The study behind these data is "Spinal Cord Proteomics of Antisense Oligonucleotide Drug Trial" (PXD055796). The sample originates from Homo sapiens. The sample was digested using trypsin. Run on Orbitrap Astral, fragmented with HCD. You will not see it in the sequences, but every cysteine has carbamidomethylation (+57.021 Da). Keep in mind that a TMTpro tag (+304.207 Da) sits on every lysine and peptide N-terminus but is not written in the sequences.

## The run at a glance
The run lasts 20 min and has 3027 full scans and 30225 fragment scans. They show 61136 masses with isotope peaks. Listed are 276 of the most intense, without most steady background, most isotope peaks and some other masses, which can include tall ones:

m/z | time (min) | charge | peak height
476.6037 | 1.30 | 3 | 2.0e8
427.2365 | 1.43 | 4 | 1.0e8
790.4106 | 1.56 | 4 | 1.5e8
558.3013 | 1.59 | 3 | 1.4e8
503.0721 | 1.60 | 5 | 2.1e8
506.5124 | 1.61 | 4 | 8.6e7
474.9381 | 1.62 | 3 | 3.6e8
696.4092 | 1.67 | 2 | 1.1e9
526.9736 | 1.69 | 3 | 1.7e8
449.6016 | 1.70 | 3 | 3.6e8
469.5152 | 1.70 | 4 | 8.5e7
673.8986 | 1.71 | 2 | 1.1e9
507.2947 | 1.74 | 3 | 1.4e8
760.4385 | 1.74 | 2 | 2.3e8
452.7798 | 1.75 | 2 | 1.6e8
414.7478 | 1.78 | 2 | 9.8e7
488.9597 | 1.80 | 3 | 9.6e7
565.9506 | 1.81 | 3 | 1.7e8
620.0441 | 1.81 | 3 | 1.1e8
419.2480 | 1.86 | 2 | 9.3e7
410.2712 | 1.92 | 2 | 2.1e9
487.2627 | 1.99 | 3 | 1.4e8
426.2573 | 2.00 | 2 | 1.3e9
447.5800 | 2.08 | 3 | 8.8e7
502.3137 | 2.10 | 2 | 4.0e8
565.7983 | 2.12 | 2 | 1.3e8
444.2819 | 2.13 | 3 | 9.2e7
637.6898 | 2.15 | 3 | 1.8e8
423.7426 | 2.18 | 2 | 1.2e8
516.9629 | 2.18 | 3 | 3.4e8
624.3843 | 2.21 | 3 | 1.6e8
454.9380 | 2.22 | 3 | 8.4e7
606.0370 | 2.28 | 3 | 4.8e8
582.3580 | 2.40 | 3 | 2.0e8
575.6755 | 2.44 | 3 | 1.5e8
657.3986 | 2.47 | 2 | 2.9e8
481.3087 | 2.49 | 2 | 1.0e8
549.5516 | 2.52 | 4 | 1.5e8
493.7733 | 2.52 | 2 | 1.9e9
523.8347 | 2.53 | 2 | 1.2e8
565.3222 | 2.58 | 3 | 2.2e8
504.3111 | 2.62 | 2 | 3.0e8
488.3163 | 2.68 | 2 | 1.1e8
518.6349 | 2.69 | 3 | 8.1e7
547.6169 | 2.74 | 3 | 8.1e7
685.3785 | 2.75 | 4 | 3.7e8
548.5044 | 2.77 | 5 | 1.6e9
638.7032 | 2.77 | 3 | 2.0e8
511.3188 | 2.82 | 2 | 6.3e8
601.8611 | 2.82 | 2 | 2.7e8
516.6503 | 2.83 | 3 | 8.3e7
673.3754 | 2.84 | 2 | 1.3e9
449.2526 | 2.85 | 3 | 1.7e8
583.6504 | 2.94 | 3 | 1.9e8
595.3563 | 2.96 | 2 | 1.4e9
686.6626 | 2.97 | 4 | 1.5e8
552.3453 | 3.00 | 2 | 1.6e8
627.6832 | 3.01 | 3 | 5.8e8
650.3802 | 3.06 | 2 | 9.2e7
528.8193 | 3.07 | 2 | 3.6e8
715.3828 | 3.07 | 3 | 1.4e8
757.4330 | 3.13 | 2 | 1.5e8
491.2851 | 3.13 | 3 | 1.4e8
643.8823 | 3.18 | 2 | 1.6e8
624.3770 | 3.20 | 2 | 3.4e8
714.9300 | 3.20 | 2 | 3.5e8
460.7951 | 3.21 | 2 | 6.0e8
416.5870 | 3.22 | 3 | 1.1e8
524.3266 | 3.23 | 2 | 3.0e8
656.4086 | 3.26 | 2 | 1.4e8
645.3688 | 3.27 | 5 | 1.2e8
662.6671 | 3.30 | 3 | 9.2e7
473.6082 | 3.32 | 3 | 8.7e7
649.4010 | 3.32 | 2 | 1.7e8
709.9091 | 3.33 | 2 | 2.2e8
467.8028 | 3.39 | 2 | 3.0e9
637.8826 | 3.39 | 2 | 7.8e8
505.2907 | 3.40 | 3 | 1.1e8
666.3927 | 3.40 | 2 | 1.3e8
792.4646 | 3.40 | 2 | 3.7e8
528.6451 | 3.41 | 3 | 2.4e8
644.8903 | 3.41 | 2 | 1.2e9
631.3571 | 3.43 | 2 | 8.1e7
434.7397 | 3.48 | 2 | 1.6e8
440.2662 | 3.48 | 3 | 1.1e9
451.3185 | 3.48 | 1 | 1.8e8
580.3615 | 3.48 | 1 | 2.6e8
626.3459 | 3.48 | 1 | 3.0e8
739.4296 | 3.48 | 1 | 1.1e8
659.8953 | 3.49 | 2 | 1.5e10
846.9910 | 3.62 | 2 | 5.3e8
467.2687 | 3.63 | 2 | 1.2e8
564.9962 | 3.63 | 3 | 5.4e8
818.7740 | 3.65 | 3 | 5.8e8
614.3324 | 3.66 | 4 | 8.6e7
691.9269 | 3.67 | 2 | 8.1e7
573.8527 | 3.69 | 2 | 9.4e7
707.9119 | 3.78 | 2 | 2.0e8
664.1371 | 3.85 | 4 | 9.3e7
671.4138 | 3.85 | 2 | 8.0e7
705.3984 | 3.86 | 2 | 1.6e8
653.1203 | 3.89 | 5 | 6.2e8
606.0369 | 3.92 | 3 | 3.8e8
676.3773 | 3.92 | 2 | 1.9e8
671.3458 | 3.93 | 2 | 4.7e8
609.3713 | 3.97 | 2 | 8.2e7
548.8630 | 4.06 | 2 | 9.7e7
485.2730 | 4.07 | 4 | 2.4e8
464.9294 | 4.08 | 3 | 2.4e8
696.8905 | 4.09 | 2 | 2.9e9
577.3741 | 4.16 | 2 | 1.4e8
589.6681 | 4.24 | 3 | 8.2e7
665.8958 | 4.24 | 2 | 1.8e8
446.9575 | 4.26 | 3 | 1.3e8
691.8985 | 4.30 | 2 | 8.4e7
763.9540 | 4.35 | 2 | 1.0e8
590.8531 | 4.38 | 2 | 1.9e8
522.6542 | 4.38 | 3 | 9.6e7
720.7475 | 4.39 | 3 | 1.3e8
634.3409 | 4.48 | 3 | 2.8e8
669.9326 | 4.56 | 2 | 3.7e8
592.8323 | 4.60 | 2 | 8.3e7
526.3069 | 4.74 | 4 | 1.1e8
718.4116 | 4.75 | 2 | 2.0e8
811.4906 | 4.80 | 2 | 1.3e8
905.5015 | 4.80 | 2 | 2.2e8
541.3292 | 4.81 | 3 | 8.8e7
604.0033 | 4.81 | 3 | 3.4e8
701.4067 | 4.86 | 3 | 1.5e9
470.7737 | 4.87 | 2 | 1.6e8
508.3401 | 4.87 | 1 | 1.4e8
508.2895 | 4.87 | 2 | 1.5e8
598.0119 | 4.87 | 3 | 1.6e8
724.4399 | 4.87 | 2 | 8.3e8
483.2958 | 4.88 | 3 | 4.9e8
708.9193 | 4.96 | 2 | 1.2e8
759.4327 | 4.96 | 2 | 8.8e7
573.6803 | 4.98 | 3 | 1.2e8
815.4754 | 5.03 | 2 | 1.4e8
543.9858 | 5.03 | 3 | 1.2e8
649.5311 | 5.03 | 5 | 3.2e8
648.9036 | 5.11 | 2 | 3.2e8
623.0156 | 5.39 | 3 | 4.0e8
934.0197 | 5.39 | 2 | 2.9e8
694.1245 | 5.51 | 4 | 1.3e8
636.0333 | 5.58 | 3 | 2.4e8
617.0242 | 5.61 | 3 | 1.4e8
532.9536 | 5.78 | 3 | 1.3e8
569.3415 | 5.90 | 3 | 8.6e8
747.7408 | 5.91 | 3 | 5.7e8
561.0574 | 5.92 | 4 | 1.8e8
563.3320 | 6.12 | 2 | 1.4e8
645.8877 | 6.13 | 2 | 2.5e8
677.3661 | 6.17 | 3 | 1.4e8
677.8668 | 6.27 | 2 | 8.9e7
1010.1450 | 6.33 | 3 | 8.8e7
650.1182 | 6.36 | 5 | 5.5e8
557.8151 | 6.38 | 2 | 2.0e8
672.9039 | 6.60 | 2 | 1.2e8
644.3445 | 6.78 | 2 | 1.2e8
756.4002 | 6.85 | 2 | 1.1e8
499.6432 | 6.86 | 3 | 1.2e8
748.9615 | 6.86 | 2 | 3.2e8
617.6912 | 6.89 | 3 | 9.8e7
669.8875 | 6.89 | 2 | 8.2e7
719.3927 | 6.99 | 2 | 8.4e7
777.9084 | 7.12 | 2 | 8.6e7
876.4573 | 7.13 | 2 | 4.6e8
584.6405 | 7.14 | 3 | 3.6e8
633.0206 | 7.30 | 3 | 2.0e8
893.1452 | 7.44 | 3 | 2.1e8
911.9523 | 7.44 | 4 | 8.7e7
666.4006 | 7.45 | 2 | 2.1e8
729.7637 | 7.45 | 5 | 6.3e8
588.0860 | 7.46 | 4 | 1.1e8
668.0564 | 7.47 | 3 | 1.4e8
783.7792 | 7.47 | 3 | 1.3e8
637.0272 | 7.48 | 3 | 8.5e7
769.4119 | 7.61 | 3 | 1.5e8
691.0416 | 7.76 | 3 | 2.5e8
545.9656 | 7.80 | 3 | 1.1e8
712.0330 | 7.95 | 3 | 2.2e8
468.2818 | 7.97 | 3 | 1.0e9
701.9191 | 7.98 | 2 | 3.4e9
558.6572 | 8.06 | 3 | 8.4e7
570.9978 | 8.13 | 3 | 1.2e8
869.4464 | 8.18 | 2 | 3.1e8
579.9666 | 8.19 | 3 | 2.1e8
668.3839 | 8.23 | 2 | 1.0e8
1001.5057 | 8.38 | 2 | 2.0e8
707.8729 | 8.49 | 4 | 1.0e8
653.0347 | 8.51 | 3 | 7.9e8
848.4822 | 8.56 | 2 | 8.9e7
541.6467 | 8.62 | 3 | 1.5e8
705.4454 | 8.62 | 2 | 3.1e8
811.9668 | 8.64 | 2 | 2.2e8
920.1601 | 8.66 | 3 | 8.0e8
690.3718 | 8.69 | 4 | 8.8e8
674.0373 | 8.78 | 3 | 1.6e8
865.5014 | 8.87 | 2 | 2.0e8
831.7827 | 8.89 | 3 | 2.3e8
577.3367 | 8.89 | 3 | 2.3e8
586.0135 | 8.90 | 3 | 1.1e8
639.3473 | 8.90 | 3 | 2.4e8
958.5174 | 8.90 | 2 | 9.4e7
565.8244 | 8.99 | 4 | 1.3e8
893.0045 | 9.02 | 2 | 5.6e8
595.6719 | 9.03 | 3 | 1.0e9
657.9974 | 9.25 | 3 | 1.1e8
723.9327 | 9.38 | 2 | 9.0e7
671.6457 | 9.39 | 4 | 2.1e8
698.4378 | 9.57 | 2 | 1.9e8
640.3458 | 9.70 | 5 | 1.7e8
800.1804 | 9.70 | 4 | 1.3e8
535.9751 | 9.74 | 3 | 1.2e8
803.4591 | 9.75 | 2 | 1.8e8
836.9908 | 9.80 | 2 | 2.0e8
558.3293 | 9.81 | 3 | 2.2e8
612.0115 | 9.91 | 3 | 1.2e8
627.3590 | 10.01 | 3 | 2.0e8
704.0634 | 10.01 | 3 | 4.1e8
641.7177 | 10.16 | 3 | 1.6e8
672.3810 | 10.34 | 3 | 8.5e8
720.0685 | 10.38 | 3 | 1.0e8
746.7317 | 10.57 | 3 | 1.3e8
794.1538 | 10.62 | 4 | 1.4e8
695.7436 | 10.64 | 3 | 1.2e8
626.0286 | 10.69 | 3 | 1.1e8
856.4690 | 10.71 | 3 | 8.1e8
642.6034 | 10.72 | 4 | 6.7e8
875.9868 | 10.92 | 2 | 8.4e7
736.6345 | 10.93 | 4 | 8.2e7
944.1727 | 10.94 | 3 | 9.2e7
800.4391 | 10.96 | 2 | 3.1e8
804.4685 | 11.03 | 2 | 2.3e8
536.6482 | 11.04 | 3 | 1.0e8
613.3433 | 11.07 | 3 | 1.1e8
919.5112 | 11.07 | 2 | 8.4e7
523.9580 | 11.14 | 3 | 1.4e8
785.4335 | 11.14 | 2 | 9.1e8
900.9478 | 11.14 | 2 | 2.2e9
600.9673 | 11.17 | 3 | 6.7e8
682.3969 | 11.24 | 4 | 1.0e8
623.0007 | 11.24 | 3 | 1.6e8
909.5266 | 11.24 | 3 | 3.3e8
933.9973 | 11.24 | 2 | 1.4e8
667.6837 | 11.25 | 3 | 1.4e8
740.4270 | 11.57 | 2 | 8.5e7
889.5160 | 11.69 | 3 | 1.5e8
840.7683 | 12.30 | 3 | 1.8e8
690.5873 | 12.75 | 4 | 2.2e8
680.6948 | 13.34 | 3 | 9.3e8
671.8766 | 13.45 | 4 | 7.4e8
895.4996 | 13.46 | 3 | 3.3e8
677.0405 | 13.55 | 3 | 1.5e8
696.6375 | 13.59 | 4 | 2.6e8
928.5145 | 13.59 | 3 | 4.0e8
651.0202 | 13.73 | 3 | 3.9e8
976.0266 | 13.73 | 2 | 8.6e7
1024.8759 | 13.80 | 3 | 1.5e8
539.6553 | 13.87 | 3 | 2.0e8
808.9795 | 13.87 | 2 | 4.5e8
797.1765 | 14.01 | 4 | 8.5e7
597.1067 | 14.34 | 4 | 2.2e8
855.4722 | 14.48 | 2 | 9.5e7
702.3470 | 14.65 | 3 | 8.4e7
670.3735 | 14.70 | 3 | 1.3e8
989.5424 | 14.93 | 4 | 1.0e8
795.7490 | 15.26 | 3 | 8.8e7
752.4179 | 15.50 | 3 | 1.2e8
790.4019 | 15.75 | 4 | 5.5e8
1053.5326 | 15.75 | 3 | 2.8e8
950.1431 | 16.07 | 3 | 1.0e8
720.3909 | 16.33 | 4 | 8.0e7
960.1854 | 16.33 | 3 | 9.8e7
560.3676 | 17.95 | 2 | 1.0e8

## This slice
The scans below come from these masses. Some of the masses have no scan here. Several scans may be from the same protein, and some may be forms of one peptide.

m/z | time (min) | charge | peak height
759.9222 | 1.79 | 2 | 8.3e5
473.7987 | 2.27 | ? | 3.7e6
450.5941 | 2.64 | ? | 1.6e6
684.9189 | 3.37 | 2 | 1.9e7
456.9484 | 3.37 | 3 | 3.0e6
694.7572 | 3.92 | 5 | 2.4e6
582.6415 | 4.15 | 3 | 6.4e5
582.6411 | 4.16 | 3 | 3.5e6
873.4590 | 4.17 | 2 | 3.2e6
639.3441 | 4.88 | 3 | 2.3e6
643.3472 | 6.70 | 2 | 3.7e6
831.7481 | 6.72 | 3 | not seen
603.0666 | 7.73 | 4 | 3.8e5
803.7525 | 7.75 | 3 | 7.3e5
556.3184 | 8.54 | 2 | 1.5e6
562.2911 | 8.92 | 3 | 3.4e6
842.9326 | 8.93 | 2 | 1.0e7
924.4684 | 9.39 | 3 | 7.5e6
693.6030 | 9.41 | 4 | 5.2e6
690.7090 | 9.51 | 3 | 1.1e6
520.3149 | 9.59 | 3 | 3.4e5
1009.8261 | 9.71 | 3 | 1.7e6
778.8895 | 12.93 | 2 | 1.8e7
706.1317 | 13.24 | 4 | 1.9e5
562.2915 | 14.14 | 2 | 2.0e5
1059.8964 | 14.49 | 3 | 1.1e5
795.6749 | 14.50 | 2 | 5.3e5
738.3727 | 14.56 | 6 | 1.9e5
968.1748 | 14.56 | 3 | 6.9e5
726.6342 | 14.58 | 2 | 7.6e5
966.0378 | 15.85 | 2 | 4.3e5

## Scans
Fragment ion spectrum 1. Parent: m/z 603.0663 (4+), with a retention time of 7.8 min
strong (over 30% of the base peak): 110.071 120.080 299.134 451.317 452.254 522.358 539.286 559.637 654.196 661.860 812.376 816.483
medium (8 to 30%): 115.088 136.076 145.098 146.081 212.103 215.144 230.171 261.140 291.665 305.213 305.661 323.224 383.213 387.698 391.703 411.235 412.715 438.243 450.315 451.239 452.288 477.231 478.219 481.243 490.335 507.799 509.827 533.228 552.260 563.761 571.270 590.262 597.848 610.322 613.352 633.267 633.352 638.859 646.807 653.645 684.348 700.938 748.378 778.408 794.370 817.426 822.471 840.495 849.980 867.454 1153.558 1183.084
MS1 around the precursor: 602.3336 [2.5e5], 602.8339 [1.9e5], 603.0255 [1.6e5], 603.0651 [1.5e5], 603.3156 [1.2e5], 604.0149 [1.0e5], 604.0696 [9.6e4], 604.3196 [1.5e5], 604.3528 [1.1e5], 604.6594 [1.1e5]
Match: M[+15.9949]SASDPNSSIFLTDTAK
Confidence: 90%
From: Tryptophan--tRNA ligase, cytoplasmic (WARS1, P23381)
Fragment assignments:
120.08 → imm F
299.13 → int PNS
305.21 → whole tag
411.24 → y5-H2O²⁺
451.32 → y1
452.25 → b1
522.36 → y2
539.29 → b2
597.85 → y8-H2O²⁺
610.32 → b3
633.35 → b4-CH4SO
748.38 → b5-CH4SO
794.37 → b5-H2O
812.38 → b5

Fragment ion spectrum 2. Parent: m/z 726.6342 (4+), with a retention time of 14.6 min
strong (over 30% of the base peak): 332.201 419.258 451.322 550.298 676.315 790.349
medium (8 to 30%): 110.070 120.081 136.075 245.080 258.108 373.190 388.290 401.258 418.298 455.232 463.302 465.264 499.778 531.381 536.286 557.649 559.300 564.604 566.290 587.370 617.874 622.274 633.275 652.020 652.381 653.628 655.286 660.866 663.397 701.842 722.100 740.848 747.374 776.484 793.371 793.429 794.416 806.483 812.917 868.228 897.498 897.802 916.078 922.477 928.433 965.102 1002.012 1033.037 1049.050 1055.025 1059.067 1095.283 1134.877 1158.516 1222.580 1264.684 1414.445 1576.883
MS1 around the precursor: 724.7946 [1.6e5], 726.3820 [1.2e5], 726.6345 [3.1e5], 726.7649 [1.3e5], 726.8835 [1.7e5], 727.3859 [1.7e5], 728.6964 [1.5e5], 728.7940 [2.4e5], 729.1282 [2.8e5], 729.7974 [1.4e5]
Match: NMPFQDGQEFELSISVLPDK via the M+1 peak
Confidence: 90%
From: Galectin-10 (CLC, Q05315)
Fragment assignments:
120.08 → imm F
332.20 → y3²⁺
373.19 → int PFQ
419.26 → b1
451.32 → y1
550.30 → b2
663.40 → y3
776.48 → y4
794.42 → b4
922.48 → b5
1222.58 → b8

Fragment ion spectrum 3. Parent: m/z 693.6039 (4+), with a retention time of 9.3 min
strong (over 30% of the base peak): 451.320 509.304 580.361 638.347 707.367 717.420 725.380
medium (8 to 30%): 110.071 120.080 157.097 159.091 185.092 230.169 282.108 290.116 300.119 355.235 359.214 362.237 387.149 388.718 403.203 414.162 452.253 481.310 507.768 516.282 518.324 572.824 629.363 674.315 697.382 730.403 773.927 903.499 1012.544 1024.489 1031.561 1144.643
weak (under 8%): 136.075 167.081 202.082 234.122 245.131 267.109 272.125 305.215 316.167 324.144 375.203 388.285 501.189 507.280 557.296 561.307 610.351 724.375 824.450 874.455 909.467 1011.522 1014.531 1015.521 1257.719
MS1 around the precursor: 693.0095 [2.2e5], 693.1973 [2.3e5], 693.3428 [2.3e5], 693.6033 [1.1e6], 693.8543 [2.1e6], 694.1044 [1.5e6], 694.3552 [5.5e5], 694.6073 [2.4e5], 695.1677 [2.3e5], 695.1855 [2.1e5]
Match: GFESPSDNSSAMLLQWHEK
Confidence: 99%
From: Actin-related protein 2/3 complex subunit 5 (ARPC5, O15511)
Fragment assignments:
110.07 → imm H
120.08 → imm F
157.10 → int SP-CO
159.09 → imm W
167.08 → int SP-H2O
185.09 → int SP
202.08 → int NS
245.13 → int ML
267.11 → int HE
272.13 → int SPS
282.11 → int PSD-H2O
290.12 → int SAM
300.12 → int PSD
305.22 → whole tag
316.17 → int AML
324.14 → int WH
355.24 → int LLQ
359.21 → y3²⁺
362.24 → b1
387.15 → int SPSD
403.20 → int SAML
414.16 → int PSDN
451.32 → y1
452.25 → y4²⁺
481.31 → a2
507.28 → y5-H2O²⁺
507.77 → y5-NH3²⁺
509.30 → b2
516.28 → y5²⁺
572.82 → y6²⁺
580.36 → y2
610.35 → a3
629.36 → y7²⁺
638.35 → b3
697.38 → a4
707.37 → b4-H2O
717.42 → y3
725.38 → b4
730.40 → y9²⁺
773.93 → y10²⁺
874.46 → y12²⁺
903.50 → y4
909.47 → b6
1014.53 → y5-NH3
1024.49 → b7
1031.56 → y5
1144.64 → y6
1257.72 → y7

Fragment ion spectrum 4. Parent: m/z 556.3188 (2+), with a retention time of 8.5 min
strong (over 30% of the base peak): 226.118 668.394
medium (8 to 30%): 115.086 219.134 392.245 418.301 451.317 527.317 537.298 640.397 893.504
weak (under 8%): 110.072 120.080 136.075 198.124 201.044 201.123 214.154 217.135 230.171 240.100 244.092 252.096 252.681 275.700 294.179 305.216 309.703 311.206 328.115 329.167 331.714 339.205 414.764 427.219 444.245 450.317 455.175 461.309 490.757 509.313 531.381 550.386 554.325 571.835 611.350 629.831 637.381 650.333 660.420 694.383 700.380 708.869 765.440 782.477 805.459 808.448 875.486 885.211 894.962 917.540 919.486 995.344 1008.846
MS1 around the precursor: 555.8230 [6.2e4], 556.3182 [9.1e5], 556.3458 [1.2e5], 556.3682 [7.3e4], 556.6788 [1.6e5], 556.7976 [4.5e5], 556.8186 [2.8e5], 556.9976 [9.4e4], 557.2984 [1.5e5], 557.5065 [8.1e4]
Match: SYLPQIS
Confidence: 65%
Alternatives: something else (35%)
From: MYG1 exonuclease (MYG1, Q9HB07), if the peptide is right
Fragment assignments:
136.08 → imm Y
198.12 → int PQ-CO
201.12 → y2-H2O
219.13 → y2
226.12 → int PQ
305.22 → whole tag
339.21 → int LPQ
392.25 → b1
427.22 → y4-NH3
444.25 → y4
527.32 → a2
537.30 → b2-H2O
640.40 → a3
668.39 → b3
765.44 → b4
875.49 → b5-H2O
893.50 → b5

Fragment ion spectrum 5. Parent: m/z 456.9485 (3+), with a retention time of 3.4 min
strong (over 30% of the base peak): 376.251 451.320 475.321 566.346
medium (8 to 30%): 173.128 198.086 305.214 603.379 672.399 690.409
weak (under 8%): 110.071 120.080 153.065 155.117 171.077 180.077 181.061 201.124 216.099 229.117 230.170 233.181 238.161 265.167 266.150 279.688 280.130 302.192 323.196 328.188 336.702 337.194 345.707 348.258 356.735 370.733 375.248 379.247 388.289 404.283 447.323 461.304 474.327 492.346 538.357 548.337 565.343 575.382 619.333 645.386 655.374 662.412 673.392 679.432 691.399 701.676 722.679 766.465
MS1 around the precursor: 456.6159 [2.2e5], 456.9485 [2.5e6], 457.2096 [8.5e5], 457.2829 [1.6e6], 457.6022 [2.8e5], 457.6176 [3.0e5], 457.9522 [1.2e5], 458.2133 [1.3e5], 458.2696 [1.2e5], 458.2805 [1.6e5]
Match: AVQSLDK
Confidence: 99%
From: Actin-related protein 2/3 complex subunit 5 (ARPC5, O15511)
Fragment assignments:
173.13 → int SL-CO
198.09 → int QS-H2O
201.12 → int SL
216.10 → int QS
229.12 → int LD
305.21 → whole tag
348.26 → a1
376.25 → b1
447.32 → a2
451.32 → y1
475.32 → b2
548.34 → y2-H2O
566.35 → y2
575.38 → a3
603.38 → b3
662.41 → a4
672.40 → b4-H2O
679.43 → y3
690.41 → b4
766.47 → y4

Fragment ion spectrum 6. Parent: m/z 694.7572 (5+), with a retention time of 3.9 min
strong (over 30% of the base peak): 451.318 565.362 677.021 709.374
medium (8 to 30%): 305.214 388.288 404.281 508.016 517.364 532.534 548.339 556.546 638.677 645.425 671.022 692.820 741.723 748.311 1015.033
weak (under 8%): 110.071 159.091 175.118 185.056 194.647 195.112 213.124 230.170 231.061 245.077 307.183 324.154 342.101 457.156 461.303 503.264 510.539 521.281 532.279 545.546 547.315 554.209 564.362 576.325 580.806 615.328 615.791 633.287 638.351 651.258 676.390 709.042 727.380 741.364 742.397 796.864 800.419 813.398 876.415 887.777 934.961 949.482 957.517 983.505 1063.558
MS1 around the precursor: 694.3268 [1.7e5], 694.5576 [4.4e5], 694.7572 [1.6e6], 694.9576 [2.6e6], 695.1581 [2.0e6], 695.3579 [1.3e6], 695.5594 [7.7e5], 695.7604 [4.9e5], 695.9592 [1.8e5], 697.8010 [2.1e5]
Match: VIQWCTHHKDDPPPPEDDENK
Confidence: 99%
From: S-phase kinase-associated protein 1 (SKP1, P63208)
Fragment assignments:
110.07 → imm H
159.09 → imm W
195.11 → int PP
231.06 → int DD
245.08 → int ED
305.21 → whole tag
324.15 → int PPE
404.28 → b1
451.32 → y1
457.16 → int PEDD
517.36 → b2
548.34 → y2-NH3
554.21 → int PPEDD
565.36 → y2
615.33 → b7²⁺
615.79 → y8-NH3²⁺
633.29 → int PPPPED
638.68 → b10³⁺
645.43 → b3
651.26 → int PPPEDD
676.39 → y3-H2O
677.02 → b11³⁺
709.37 → b12³⁺
741.72 → b13³⁺
800.42 → int HKDD
887.78 → b17³⁺
957.52 → b10²⁺
1015.03 → b11²⁺
1063.56 → b12²⁺

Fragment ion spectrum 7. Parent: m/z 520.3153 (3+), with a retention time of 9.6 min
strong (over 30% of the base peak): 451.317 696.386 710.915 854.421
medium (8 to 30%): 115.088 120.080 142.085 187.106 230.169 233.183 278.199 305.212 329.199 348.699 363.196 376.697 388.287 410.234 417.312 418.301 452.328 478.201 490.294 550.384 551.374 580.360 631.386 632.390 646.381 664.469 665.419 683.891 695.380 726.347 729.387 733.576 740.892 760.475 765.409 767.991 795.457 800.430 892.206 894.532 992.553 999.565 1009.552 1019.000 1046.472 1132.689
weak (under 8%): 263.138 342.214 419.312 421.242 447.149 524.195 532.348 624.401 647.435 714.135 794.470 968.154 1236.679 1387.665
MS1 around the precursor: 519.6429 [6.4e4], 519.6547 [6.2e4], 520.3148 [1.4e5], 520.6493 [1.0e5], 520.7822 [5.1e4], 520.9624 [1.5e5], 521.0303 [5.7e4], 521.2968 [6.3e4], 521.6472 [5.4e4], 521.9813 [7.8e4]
Match: LYDVVDVK
Confidence: 99%
From: Ganglioside-induced differentiation-associated protein 2 (GDAP2, Q9NXN4)
Fragment assignments:
305.21 → whole tag
418.30 → b1
451.32 → y1
550.38 → y2
665.42 → y3
696.39 → b3
795.46 → b4
894.53 → b5
1009.55 → b6

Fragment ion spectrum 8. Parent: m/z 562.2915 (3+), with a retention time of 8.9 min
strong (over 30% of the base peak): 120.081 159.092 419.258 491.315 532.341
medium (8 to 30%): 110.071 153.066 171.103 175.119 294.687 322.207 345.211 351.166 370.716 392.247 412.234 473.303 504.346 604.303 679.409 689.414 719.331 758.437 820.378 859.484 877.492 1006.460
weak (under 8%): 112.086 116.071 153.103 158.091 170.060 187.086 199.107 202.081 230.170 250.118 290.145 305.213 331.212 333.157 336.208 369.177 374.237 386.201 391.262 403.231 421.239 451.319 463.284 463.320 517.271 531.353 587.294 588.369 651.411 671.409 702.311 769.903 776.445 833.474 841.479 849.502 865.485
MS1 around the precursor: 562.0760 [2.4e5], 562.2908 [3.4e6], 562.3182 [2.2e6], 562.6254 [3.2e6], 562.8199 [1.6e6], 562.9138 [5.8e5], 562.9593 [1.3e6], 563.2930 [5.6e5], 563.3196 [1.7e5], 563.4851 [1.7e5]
Match: NIFWTDSNLDR
Confidence: 99%
From: Nidogen-1 (NID1, P14543)
Fragment assignments:
112.09 → imm R-NH3
120.08 → imm F
158.09 → y1-NH3
159.09 → imm W
175.12 → y1
202.08 → int SN
290.15 → y2
305.21 → whole tag
351.17 → y6-H2O²⁺
386.20 → y3-NH3
391.26 → a1
403.23 → y3
419.26 → b1
504.35 → a2
517.27 → y4
532.34 → b2
604.30 → y5
651.41 → a3
679.41 → b3
702.31 → y6-NH3
719.33 → y6
820.38 → y7
865.49 → b4
1006.46 → y8

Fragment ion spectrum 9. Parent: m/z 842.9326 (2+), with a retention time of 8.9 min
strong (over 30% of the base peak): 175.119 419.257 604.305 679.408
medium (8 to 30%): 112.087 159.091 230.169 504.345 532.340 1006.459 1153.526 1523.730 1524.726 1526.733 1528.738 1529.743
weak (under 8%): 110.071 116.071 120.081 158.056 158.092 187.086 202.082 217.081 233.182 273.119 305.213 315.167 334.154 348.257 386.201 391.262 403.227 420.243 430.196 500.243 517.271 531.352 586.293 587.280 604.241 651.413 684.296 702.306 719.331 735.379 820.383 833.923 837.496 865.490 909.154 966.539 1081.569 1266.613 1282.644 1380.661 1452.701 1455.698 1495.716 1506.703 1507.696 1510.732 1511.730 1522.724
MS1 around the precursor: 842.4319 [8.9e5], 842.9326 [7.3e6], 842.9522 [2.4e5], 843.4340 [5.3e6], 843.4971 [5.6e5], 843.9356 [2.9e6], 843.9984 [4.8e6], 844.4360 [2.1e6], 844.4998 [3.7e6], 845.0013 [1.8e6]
The same neutral mass as scan 8, in a different charge state and at about the same time. The peaks in common include that scan's b4, y1, y3, y4, y5, y6, y7 and y8.
Match: NIFWTDSNLDR
Confidence: 99%
From: Nidogen-1 (NID1, P14543)
Fragment assignments:
112.09 → imm R-NH3
120.08 → imm F
158.09 → y1-NH3
159.09 → imm W
175.12 → y1
202.08 → int SN
217.08 → int TD
273.12 → y2-NH3
305.21 → whole tag
315.17 → int SNL
334.15 → int FW
386.20 → y3-NH3
391.26 → a1
403.23 → y3
419.26 → b1
430.20 → int DSNL
500.24 → y4-NH3
504.35 → a2
517.27 → y4
532.34 → b2
586.29 → y5-H2O
587.28 → y5-NH3
604.31 → y5
651.41 → a3
679.41 → b3
702.31 → y6-NH3
719.33 → y6
820.38 → y7
833.92 → p-H2O²⁺
837.50 → a4
865.49 → b4
966.54 → b5
1006.46 → y8
1081.57 → b6
1153.53 → y9
1266.61 → y10
1282.64 → b8
1510.73 → b10
1511.73 → b10+i

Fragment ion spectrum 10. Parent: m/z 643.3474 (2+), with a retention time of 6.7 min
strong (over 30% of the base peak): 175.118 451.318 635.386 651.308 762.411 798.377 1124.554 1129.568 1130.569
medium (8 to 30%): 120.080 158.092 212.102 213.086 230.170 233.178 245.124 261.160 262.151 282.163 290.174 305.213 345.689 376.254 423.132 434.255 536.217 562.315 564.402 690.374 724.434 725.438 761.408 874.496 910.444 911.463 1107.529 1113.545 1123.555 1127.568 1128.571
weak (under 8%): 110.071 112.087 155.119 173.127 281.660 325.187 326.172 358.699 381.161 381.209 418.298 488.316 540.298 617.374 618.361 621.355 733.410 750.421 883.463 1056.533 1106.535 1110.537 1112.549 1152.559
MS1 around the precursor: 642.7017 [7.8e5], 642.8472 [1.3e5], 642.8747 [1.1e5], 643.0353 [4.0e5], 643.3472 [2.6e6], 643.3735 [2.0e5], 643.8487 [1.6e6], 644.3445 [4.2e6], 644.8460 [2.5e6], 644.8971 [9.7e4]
Match: ACDFLLSR
Confidence: 99%
From: Lanosterol synthase (LSS, P48449)
Fragment assignments:
112.09 → imm R-NH3
120.08 → imm F
158.09 → y1-NH3
175.12 → y1
245.12 → y2-NH3
262.15 → y2
305.21 → whole tag
376.25 → b1
423.13 → int CDF
488.32 → y4
536.22 → int CDFL
617.37 → y5-H2O
618.36 → y5-NH3
635.39 → y5
651.31 → b3
750.42 → y6
798.38 → b4
883.46 → a5
910.44 → y7
911.46 → b5

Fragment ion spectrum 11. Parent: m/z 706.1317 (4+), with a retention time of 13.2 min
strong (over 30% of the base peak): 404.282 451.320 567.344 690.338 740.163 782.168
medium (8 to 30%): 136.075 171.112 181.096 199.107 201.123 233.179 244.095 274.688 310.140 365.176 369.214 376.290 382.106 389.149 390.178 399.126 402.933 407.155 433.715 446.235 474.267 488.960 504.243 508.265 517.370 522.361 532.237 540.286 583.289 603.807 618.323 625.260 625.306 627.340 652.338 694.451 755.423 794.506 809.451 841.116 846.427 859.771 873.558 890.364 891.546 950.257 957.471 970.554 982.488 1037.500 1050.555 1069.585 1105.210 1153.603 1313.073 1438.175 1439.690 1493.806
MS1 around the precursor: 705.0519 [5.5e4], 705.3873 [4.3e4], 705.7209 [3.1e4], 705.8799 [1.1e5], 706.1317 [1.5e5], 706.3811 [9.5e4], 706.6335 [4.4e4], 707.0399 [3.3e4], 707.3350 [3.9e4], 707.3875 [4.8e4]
Match: VYWNDGLDQ[+0.9840]YRLTPTELK via the M+1 peak
Confidence: 50%
Alternatives: VYWN[+0.9840]DGLDQYRLTPTELK via the M+1 peak (15%); something else (35%)
From: Bifunctional 3'-phosphoadenosine 5'-phosphosulfate synthase 1 (PAPSS1, O43252), if the peptide is right
Fragment assignments, assuming the first:
136.08 → imm Y
376.29 → a1
404.28 → b1
451.32 → y1
567.34 → b2
891.55 → y5
982.49 → b5

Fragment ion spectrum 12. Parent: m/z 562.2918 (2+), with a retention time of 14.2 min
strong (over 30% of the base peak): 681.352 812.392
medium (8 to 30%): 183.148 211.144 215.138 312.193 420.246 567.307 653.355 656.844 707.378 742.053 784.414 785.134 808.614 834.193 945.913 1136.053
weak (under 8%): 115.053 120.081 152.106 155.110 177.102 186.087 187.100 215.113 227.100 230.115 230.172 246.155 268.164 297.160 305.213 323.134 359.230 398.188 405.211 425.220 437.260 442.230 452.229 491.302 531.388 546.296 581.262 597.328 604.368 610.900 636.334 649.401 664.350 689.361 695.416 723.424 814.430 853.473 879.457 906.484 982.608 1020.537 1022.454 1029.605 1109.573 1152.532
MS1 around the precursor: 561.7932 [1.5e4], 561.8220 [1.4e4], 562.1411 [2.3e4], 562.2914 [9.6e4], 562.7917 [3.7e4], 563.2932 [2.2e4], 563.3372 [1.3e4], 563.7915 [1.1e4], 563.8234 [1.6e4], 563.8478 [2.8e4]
Match: unknown

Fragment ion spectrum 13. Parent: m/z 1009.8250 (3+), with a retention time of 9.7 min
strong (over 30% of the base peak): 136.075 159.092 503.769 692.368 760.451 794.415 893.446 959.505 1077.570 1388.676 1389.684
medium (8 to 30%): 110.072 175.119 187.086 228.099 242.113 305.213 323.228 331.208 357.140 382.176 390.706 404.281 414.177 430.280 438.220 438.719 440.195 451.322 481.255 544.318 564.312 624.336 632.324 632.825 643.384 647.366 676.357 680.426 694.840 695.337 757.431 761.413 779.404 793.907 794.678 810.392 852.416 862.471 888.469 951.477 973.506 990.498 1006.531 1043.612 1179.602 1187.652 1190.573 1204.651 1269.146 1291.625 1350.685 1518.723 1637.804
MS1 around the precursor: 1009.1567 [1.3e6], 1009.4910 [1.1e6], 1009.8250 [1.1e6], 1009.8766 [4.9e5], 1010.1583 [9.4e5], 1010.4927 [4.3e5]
Match: VCQSNLAWSGTEPTCAAMNVNVGVR via the M+2 peak
Confidence: 99%
From: Sushi repeat-containing protein SRPX (SRPX, P78539)
Fragment assignments:
159.09 → imm W
175.12 → y1
305.21 → whole tag
331.21 → y3
404.28 → b1
430.28 → y4
544.32 → y5
564.31 → b2
643.38 → y6
692.37 → b3
694.84 → y13²⁺
695.34 → y13²⁺+i
757.43 → y7
779.40 → b4
888.47 → y8
893.45 → b5
959.51 → y9
1006.53 → b6
1077.57 → b7
1190.57 → y11
1291.63 → y12
1350.69 → b9
1388.68 → y13
1389.68 → b10-H2O
1637.80 → b12

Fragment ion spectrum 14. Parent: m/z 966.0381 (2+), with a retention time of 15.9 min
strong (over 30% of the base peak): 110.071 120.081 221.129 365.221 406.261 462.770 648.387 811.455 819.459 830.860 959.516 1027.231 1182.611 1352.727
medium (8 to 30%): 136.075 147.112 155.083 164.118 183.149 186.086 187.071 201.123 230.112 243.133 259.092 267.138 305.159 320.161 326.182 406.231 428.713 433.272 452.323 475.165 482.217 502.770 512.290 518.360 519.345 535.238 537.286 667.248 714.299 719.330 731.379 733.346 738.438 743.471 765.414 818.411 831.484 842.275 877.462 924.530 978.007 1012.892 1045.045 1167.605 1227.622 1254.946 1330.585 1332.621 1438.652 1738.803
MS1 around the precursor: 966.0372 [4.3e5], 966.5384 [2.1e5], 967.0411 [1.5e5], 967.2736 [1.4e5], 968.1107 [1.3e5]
Match: no peptide assigned

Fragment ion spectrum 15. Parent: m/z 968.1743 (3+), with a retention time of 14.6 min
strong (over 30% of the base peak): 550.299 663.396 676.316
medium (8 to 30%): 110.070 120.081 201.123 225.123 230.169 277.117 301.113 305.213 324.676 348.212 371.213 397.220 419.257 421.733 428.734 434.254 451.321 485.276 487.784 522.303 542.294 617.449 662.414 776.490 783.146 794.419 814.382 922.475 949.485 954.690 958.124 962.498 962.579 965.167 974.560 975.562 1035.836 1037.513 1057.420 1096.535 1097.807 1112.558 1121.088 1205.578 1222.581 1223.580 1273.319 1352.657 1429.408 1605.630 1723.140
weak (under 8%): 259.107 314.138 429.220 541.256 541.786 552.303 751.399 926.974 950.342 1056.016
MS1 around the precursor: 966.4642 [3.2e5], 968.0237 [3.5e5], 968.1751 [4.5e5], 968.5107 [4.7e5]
Match: NMPFQDGQEFELSISVLPDK
Confidence: 99%
From: Galectin-10 (CLC, Q05315)
Fragment assignments:
120.08 → imm F
301.11 → int QDG
305.21 → whole tag
419.26 → b1
451.32 → y1
522.30 → a2
550.30 → b2
663.40 → y3
776.49 → y4
794.42 → b4
922.48 → b5
962.50 → p-NH3³⁺
962.58 → y6
1037.51 → b6
1205.58 → b8-NH3
1222.58 → b8
1223.58 → b8+i

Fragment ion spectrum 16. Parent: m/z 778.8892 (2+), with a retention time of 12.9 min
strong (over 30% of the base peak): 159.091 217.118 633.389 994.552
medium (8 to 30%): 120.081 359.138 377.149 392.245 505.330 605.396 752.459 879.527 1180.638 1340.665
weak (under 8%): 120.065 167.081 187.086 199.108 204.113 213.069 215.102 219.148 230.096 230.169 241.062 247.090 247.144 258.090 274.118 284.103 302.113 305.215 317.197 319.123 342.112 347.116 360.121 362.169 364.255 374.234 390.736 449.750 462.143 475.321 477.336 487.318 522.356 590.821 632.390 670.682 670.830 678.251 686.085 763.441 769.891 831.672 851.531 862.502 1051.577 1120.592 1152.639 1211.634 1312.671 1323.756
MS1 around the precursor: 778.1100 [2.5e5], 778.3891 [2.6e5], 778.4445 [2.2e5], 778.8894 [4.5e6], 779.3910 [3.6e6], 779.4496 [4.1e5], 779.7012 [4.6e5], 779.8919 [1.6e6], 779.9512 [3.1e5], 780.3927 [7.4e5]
Match: SIQFVDWCPT
Confidence: 99%
From: Tubulin alpha-1B chain (TUBA1B, P68363) (or a close relative)
Fragment assignments:
120.07 → y1
120.08 → imm F
159.09 → imm W
199.11 → y2-H2O
215.10 → int VD
217.12 → y2
219.15 → int FV-CO
230.10 → int CP-CO
247.14 → int FV
258.09 → int CP
274.12 → int DW-CO
302.11 → int DW
305.22 → whole tag
319.12 → int WC-CO
347.12 → int WC
359.14 → y3-H2O
362.17 → int FVD
364.26 → a1
377.15 → y3
392.25 → b1
462.14 → int DWC
477.34 → a2
487.32 → b2-H2O
505.33 → b2
605.40 → a3
633.39 → b3
678.25 → y5
769.89 → p-H2O²⁺
851.53 → a5
862.50 → b5-NH3
879.53 → b5
994.55 → b6
1152.64 → a7
1180.64 → b7
1312.67 → a8
1340.67 → b8

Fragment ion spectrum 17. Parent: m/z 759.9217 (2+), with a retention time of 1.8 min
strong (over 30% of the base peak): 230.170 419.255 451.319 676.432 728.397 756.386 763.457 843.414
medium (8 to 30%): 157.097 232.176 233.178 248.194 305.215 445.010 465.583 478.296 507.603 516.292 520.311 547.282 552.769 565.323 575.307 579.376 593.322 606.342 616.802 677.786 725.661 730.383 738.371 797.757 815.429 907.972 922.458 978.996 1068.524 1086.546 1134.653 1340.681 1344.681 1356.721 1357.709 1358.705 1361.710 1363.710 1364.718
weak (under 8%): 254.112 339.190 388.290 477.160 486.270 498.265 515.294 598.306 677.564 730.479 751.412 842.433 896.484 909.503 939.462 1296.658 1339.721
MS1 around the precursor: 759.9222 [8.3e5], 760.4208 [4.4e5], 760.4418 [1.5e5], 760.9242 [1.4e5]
Match: NSSYSPQK
Confidence: 99%
From: Protein FAM171B (FAM171B, Q6P995)
Fragment assignments:
305.22 → whole tag
419.26 → b1
451.32 → y1
478.30 → a2
565.32 → a3
575.31 → b3-H2O
579.38 → y2
593.32 → b3
676.43 → y3
738.37 → b4-H2O
751.41 → p-NH3²⁺
756.39 → b4
763.46 → y4
843.41 → b5
909.50 → y5-NH3
922.46 → b6-H2O
1068.52 → b7

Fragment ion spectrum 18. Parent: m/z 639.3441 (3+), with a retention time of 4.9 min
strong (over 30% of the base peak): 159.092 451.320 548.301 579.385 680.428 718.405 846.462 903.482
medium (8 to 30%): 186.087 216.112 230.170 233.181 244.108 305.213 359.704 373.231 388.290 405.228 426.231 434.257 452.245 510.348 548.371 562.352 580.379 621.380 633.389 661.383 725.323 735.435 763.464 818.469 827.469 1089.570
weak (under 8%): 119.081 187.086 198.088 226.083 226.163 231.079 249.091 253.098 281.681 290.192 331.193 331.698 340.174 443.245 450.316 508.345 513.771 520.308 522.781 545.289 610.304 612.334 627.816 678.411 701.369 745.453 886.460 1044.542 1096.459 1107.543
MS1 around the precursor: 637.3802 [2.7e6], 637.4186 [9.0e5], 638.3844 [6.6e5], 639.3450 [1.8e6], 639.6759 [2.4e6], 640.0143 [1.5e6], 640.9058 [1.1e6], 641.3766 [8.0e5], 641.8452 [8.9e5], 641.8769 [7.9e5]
Match: ENLGQGWM[+15.9949]TQK
Confidence: 99%
From: Epoxide hydrolase 1 (EPHX1, P07099)
Fragment assignments:
159.09 → imm W
186.09 → int GQ
216.11 → int GW-CO
226.16 → y1²⁺
231.08 → int M[+15.9949]T-H2O
244.11 → int GW
249.09 → int M[+15.9949]T
281.68 → y2-NH3²⁺
290.19 → y2²⁺
305.21 → whole tag
405.23 → y4-H2O²⁺
434.26 → b1
451.32 → y1
520.31 → a2
548.30 → b2
562.35 → y2-NH3
579.39 → y2
633.39 → a3
661.38 → b3
680.43 → y3
701.37 → b4-NH3
718.41 → b4
763.46 → y4-CH4SO
818.47 → a5
827.47 → y4
846.46 → b5
886.46 → b6-NH3
903.48 → b6
1089.57 → b7

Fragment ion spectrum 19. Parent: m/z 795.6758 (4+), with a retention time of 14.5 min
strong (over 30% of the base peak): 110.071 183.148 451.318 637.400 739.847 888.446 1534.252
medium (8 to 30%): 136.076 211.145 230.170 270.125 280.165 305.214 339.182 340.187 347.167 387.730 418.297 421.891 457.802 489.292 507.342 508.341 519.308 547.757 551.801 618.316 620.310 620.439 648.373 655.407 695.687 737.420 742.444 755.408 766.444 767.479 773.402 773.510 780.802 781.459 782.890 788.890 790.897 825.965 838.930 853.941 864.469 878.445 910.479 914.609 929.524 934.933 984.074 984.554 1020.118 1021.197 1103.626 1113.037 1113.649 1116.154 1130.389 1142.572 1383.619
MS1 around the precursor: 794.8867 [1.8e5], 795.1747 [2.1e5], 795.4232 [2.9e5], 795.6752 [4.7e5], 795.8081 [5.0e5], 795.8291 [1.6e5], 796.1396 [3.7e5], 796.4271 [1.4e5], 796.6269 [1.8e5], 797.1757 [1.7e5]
Match: VDFALSCHEDLLAPISEPIEWK via the M+2 peak
Confidence: 90%
From: Glutamine-dependent NAD(+) synthetase (NADSYN1, Q6IA69)
Fragment assignments:
110.07 → imm H
305.21 → whole tag
340.19 → int EPI
451.32 → y1
519.31 → b2
637.40 → y2
648.37 → b3-H2O
737.42 → b4
739.85 → b10²⁺
766.44 → y3
888.45 → b13²⁺

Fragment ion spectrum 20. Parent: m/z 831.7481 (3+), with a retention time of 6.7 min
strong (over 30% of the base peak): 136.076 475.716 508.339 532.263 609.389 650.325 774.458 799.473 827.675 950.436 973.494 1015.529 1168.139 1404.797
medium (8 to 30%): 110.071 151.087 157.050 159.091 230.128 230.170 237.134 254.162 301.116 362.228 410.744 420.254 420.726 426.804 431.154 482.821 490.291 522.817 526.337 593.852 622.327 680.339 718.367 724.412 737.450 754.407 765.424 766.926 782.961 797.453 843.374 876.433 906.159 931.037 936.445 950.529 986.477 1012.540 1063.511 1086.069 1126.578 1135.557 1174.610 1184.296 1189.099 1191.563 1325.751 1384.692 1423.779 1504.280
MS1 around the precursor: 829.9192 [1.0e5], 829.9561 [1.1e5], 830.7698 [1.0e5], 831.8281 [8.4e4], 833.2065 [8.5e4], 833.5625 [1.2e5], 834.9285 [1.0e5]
Match: GQCGENLAWASYDQTGK
Confidence: 99%
From: Golgi-associated plant pathogenesis-related protein 1 (GLIPR2, Q9H4G4)
Fragment assignments:
136.08 → imm Y
159.09 → imm W
490.29 → b2
508.34 → y2
609.39 → y3
622.33 → a3
650.33 → b3
680.34 → y9²⁺
737.45 → y4
950.44 → b6
1015.53 → y6
1063.51 → b7

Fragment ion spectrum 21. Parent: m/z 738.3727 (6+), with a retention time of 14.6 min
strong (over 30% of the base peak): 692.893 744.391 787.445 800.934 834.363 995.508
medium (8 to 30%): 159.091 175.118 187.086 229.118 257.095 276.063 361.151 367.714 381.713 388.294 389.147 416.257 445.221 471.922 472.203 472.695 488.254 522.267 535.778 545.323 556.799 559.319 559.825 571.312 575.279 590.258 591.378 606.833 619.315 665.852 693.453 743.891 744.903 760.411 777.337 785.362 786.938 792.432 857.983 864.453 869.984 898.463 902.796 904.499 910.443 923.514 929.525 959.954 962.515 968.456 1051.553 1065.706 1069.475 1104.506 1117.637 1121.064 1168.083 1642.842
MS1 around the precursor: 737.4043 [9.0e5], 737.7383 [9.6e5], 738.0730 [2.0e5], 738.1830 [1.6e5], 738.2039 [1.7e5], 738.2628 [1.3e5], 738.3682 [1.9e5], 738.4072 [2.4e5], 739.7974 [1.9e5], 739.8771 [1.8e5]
Match: IMRPTDVPDTGLLCDLLWSDPDKDVQGWGENDR via the M+3 peak
Confidence: 90%
From: Serine/threonine-protein phosphatase PP1-beta catalytic subunit (PPP1CB, P62140)
Fragment assignments:
159.09 → imm W
175.12 → y1
389.15 → int LCD
472.20 → y8-H2O²⁺
472.70 → y8-NH3²⁺
559.32 → b7²⁺
559.83 → b7²⁺+i
590.26 → y5
744.39 → b11²⁺
760.41 → int DPDK
792.43 → b12-NH3²⁺
800.93 → b12²⁺
910.44 → y13²⁺
1051.55 → b16²⁺
1104.51 → y16²⁺
1117.64 → b7

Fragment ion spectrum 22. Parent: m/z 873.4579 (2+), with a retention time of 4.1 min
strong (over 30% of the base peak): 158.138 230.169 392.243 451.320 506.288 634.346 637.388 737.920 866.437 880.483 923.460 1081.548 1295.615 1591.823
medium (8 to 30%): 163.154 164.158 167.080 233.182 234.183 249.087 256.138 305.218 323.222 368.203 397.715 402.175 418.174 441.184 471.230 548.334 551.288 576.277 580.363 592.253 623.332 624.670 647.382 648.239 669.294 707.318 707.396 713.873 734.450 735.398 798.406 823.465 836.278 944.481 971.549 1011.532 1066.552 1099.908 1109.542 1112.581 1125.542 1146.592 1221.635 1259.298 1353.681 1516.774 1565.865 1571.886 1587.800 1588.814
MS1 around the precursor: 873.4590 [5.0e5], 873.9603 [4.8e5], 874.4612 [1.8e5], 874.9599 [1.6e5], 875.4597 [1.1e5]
Match: SNQTMGWGEK
Confidence: 99%
From: Mitogen-activated protein kinase kinase kinase kinase 4 (MAP4K4, O95819)
Fragment assignments:
392.24 → b1
418.17 → int QTMG
451.32 → y1
506.29 → b2
580.36 → y2
634.35 → b3
637.39 → y3
735.40 → b4
823.47 → y4
866.44 → b5
880.48 → y5
923.46 → b6
1011.53 → y6
1081.55 → a7
1109.54 → b7
1112.58 → y7
1295.62 → b9

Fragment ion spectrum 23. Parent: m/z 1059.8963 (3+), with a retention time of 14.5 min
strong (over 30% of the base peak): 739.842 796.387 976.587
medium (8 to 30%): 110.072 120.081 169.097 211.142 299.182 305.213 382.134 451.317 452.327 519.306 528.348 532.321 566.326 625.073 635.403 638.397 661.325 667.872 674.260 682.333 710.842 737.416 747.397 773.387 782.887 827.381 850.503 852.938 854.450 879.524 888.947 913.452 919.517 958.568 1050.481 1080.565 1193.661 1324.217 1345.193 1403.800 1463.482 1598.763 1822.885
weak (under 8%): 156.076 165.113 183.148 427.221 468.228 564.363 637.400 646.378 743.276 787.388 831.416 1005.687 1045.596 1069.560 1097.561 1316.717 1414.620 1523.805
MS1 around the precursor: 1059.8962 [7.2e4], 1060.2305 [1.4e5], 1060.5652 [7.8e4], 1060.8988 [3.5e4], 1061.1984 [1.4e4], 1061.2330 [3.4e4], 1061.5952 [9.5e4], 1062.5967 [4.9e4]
Match: VDFALSCHEDLLAPISEPIEWK
Confidence: 99%
From: Glutamine-dependent NAD(+) synthetase (NADSYN1, Q6IA69)
Fragment assignments:
110.07 → imm H
120.08 → imm F
169.10 → int AP
183.15 → int PI-CO
211.14 → int PI
305.21 → whole tag
382.13 → int HED
427.22 → int PISE
451.32 → y1
519.31 → b2
637.40 → y2
682.33 → b9²⁺
737.42 → b4
739.84 → b10²⁺
787.39 → b11-H2O²⁺
796.39 → b11²⁺
850.50 → b5
852.94 → b12²⁺
879.52 → y4
919.52 → b6-H2O
958.57 → y5-H2O
976.59 → y5
1069.56 → a7
1097.56 → b7

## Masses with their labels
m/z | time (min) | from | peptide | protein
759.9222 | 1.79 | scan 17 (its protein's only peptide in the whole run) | NSSYSPQK | FAM171B (rests on one peptide)
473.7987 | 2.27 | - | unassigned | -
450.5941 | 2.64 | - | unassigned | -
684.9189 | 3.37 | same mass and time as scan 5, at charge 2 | AVQSLDK | ARPC5
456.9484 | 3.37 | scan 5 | AVQSLDK | ARPC5
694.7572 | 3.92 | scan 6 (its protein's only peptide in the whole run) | VIQWCTHHKDDPPPPEDDENK | SKP1 (rests on one peptide)
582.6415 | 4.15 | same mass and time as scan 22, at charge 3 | SNQTMGWGEK | MAP4K4
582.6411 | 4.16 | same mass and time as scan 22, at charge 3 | SNQTMGWGEK | MAP4K4
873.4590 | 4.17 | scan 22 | SNQTMGWGEK | MAP4K4
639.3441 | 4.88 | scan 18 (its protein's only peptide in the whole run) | ENLGQGWM[+15.9949]TQK | EPHX1 (rests on one peptide)
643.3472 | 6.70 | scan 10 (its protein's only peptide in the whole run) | ACDFLLSR | LSS (rests on one peptide)
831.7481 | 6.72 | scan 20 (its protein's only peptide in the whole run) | GQCGENLAWASYDQTGK | GLIPR2 (rests on one peptide)
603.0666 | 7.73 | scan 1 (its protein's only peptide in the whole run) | M[+15.9949]SASDPNSSIFLTDTAK | WARS1 (rests on one peptide)
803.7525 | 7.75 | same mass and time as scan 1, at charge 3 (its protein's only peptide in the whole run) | M[+15.9949]SASDPNSSIFLTDTAK | WARS1 (rests on one peptide)
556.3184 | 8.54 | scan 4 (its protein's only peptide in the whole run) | SYLPQIS (uncertain) | MYG1, if the peptide is right (rests on one peptide)
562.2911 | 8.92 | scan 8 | NIFWTDSNLDR | NID1
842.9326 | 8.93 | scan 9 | NIFWTDSNLDR | NID1
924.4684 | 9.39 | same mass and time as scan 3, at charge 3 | GFESPSDNSSAMLLQWHEK | ARPC5
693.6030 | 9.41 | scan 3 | GFESPSDNSSAMLLQWHEK | ARPC5
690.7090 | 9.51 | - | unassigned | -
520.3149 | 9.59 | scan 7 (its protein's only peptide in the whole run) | LYDVVDVK | GDAP2 (rests on one peptide)
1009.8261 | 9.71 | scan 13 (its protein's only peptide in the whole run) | VCQSNLAWSGTEPTCAAMNVNVGVR via the M+2 peak | SRPX (rests on one peptide)
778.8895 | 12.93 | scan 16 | SIQFVDWCPT | TUBA1B (or a close relative)
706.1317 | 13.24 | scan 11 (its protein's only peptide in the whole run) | VYWNDGLDQ[+0.9840]YRLTPTELK via the M+1 peak (uncertain) | PAPSS1, if the peptide is right (rests on one peptide)
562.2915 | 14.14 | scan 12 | unassigned | -
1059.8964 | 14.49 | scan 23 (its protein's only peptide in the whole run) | VDFALSCHEDLLAPISEPIEWK | NADSYN1 (rests on one peptide)
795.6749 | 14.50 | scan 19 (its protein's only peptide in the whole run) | VDFALSCHEDLLAPISEPIEWK via the M+2 peak | NADSYN1 (rests on one peptide)
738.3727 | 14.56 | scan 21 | IMRPTDVPDTGLLCDLLWSDPDKDVQGWGENDR via the M+3 peak | PPP1CB
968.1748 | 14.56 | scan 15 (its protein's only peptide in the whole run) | NMPFQDGQEFELSISVLPDK | CLC (rests on one peptide)
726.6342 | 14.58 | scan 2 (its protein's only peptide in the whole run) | NMPFQDGQEFELSISVLPDK via the M+1 peak | CLC (rests on one peptide)
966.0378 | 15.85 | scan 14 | unassigned | -

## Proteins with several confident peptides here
- Scans 3 and 5: 2 peptides of Actin-related protein 2/3 complex subunit 5 (ARPC5, O15511). These scans cover residues 94-100 and 113-131 of its 151 residues.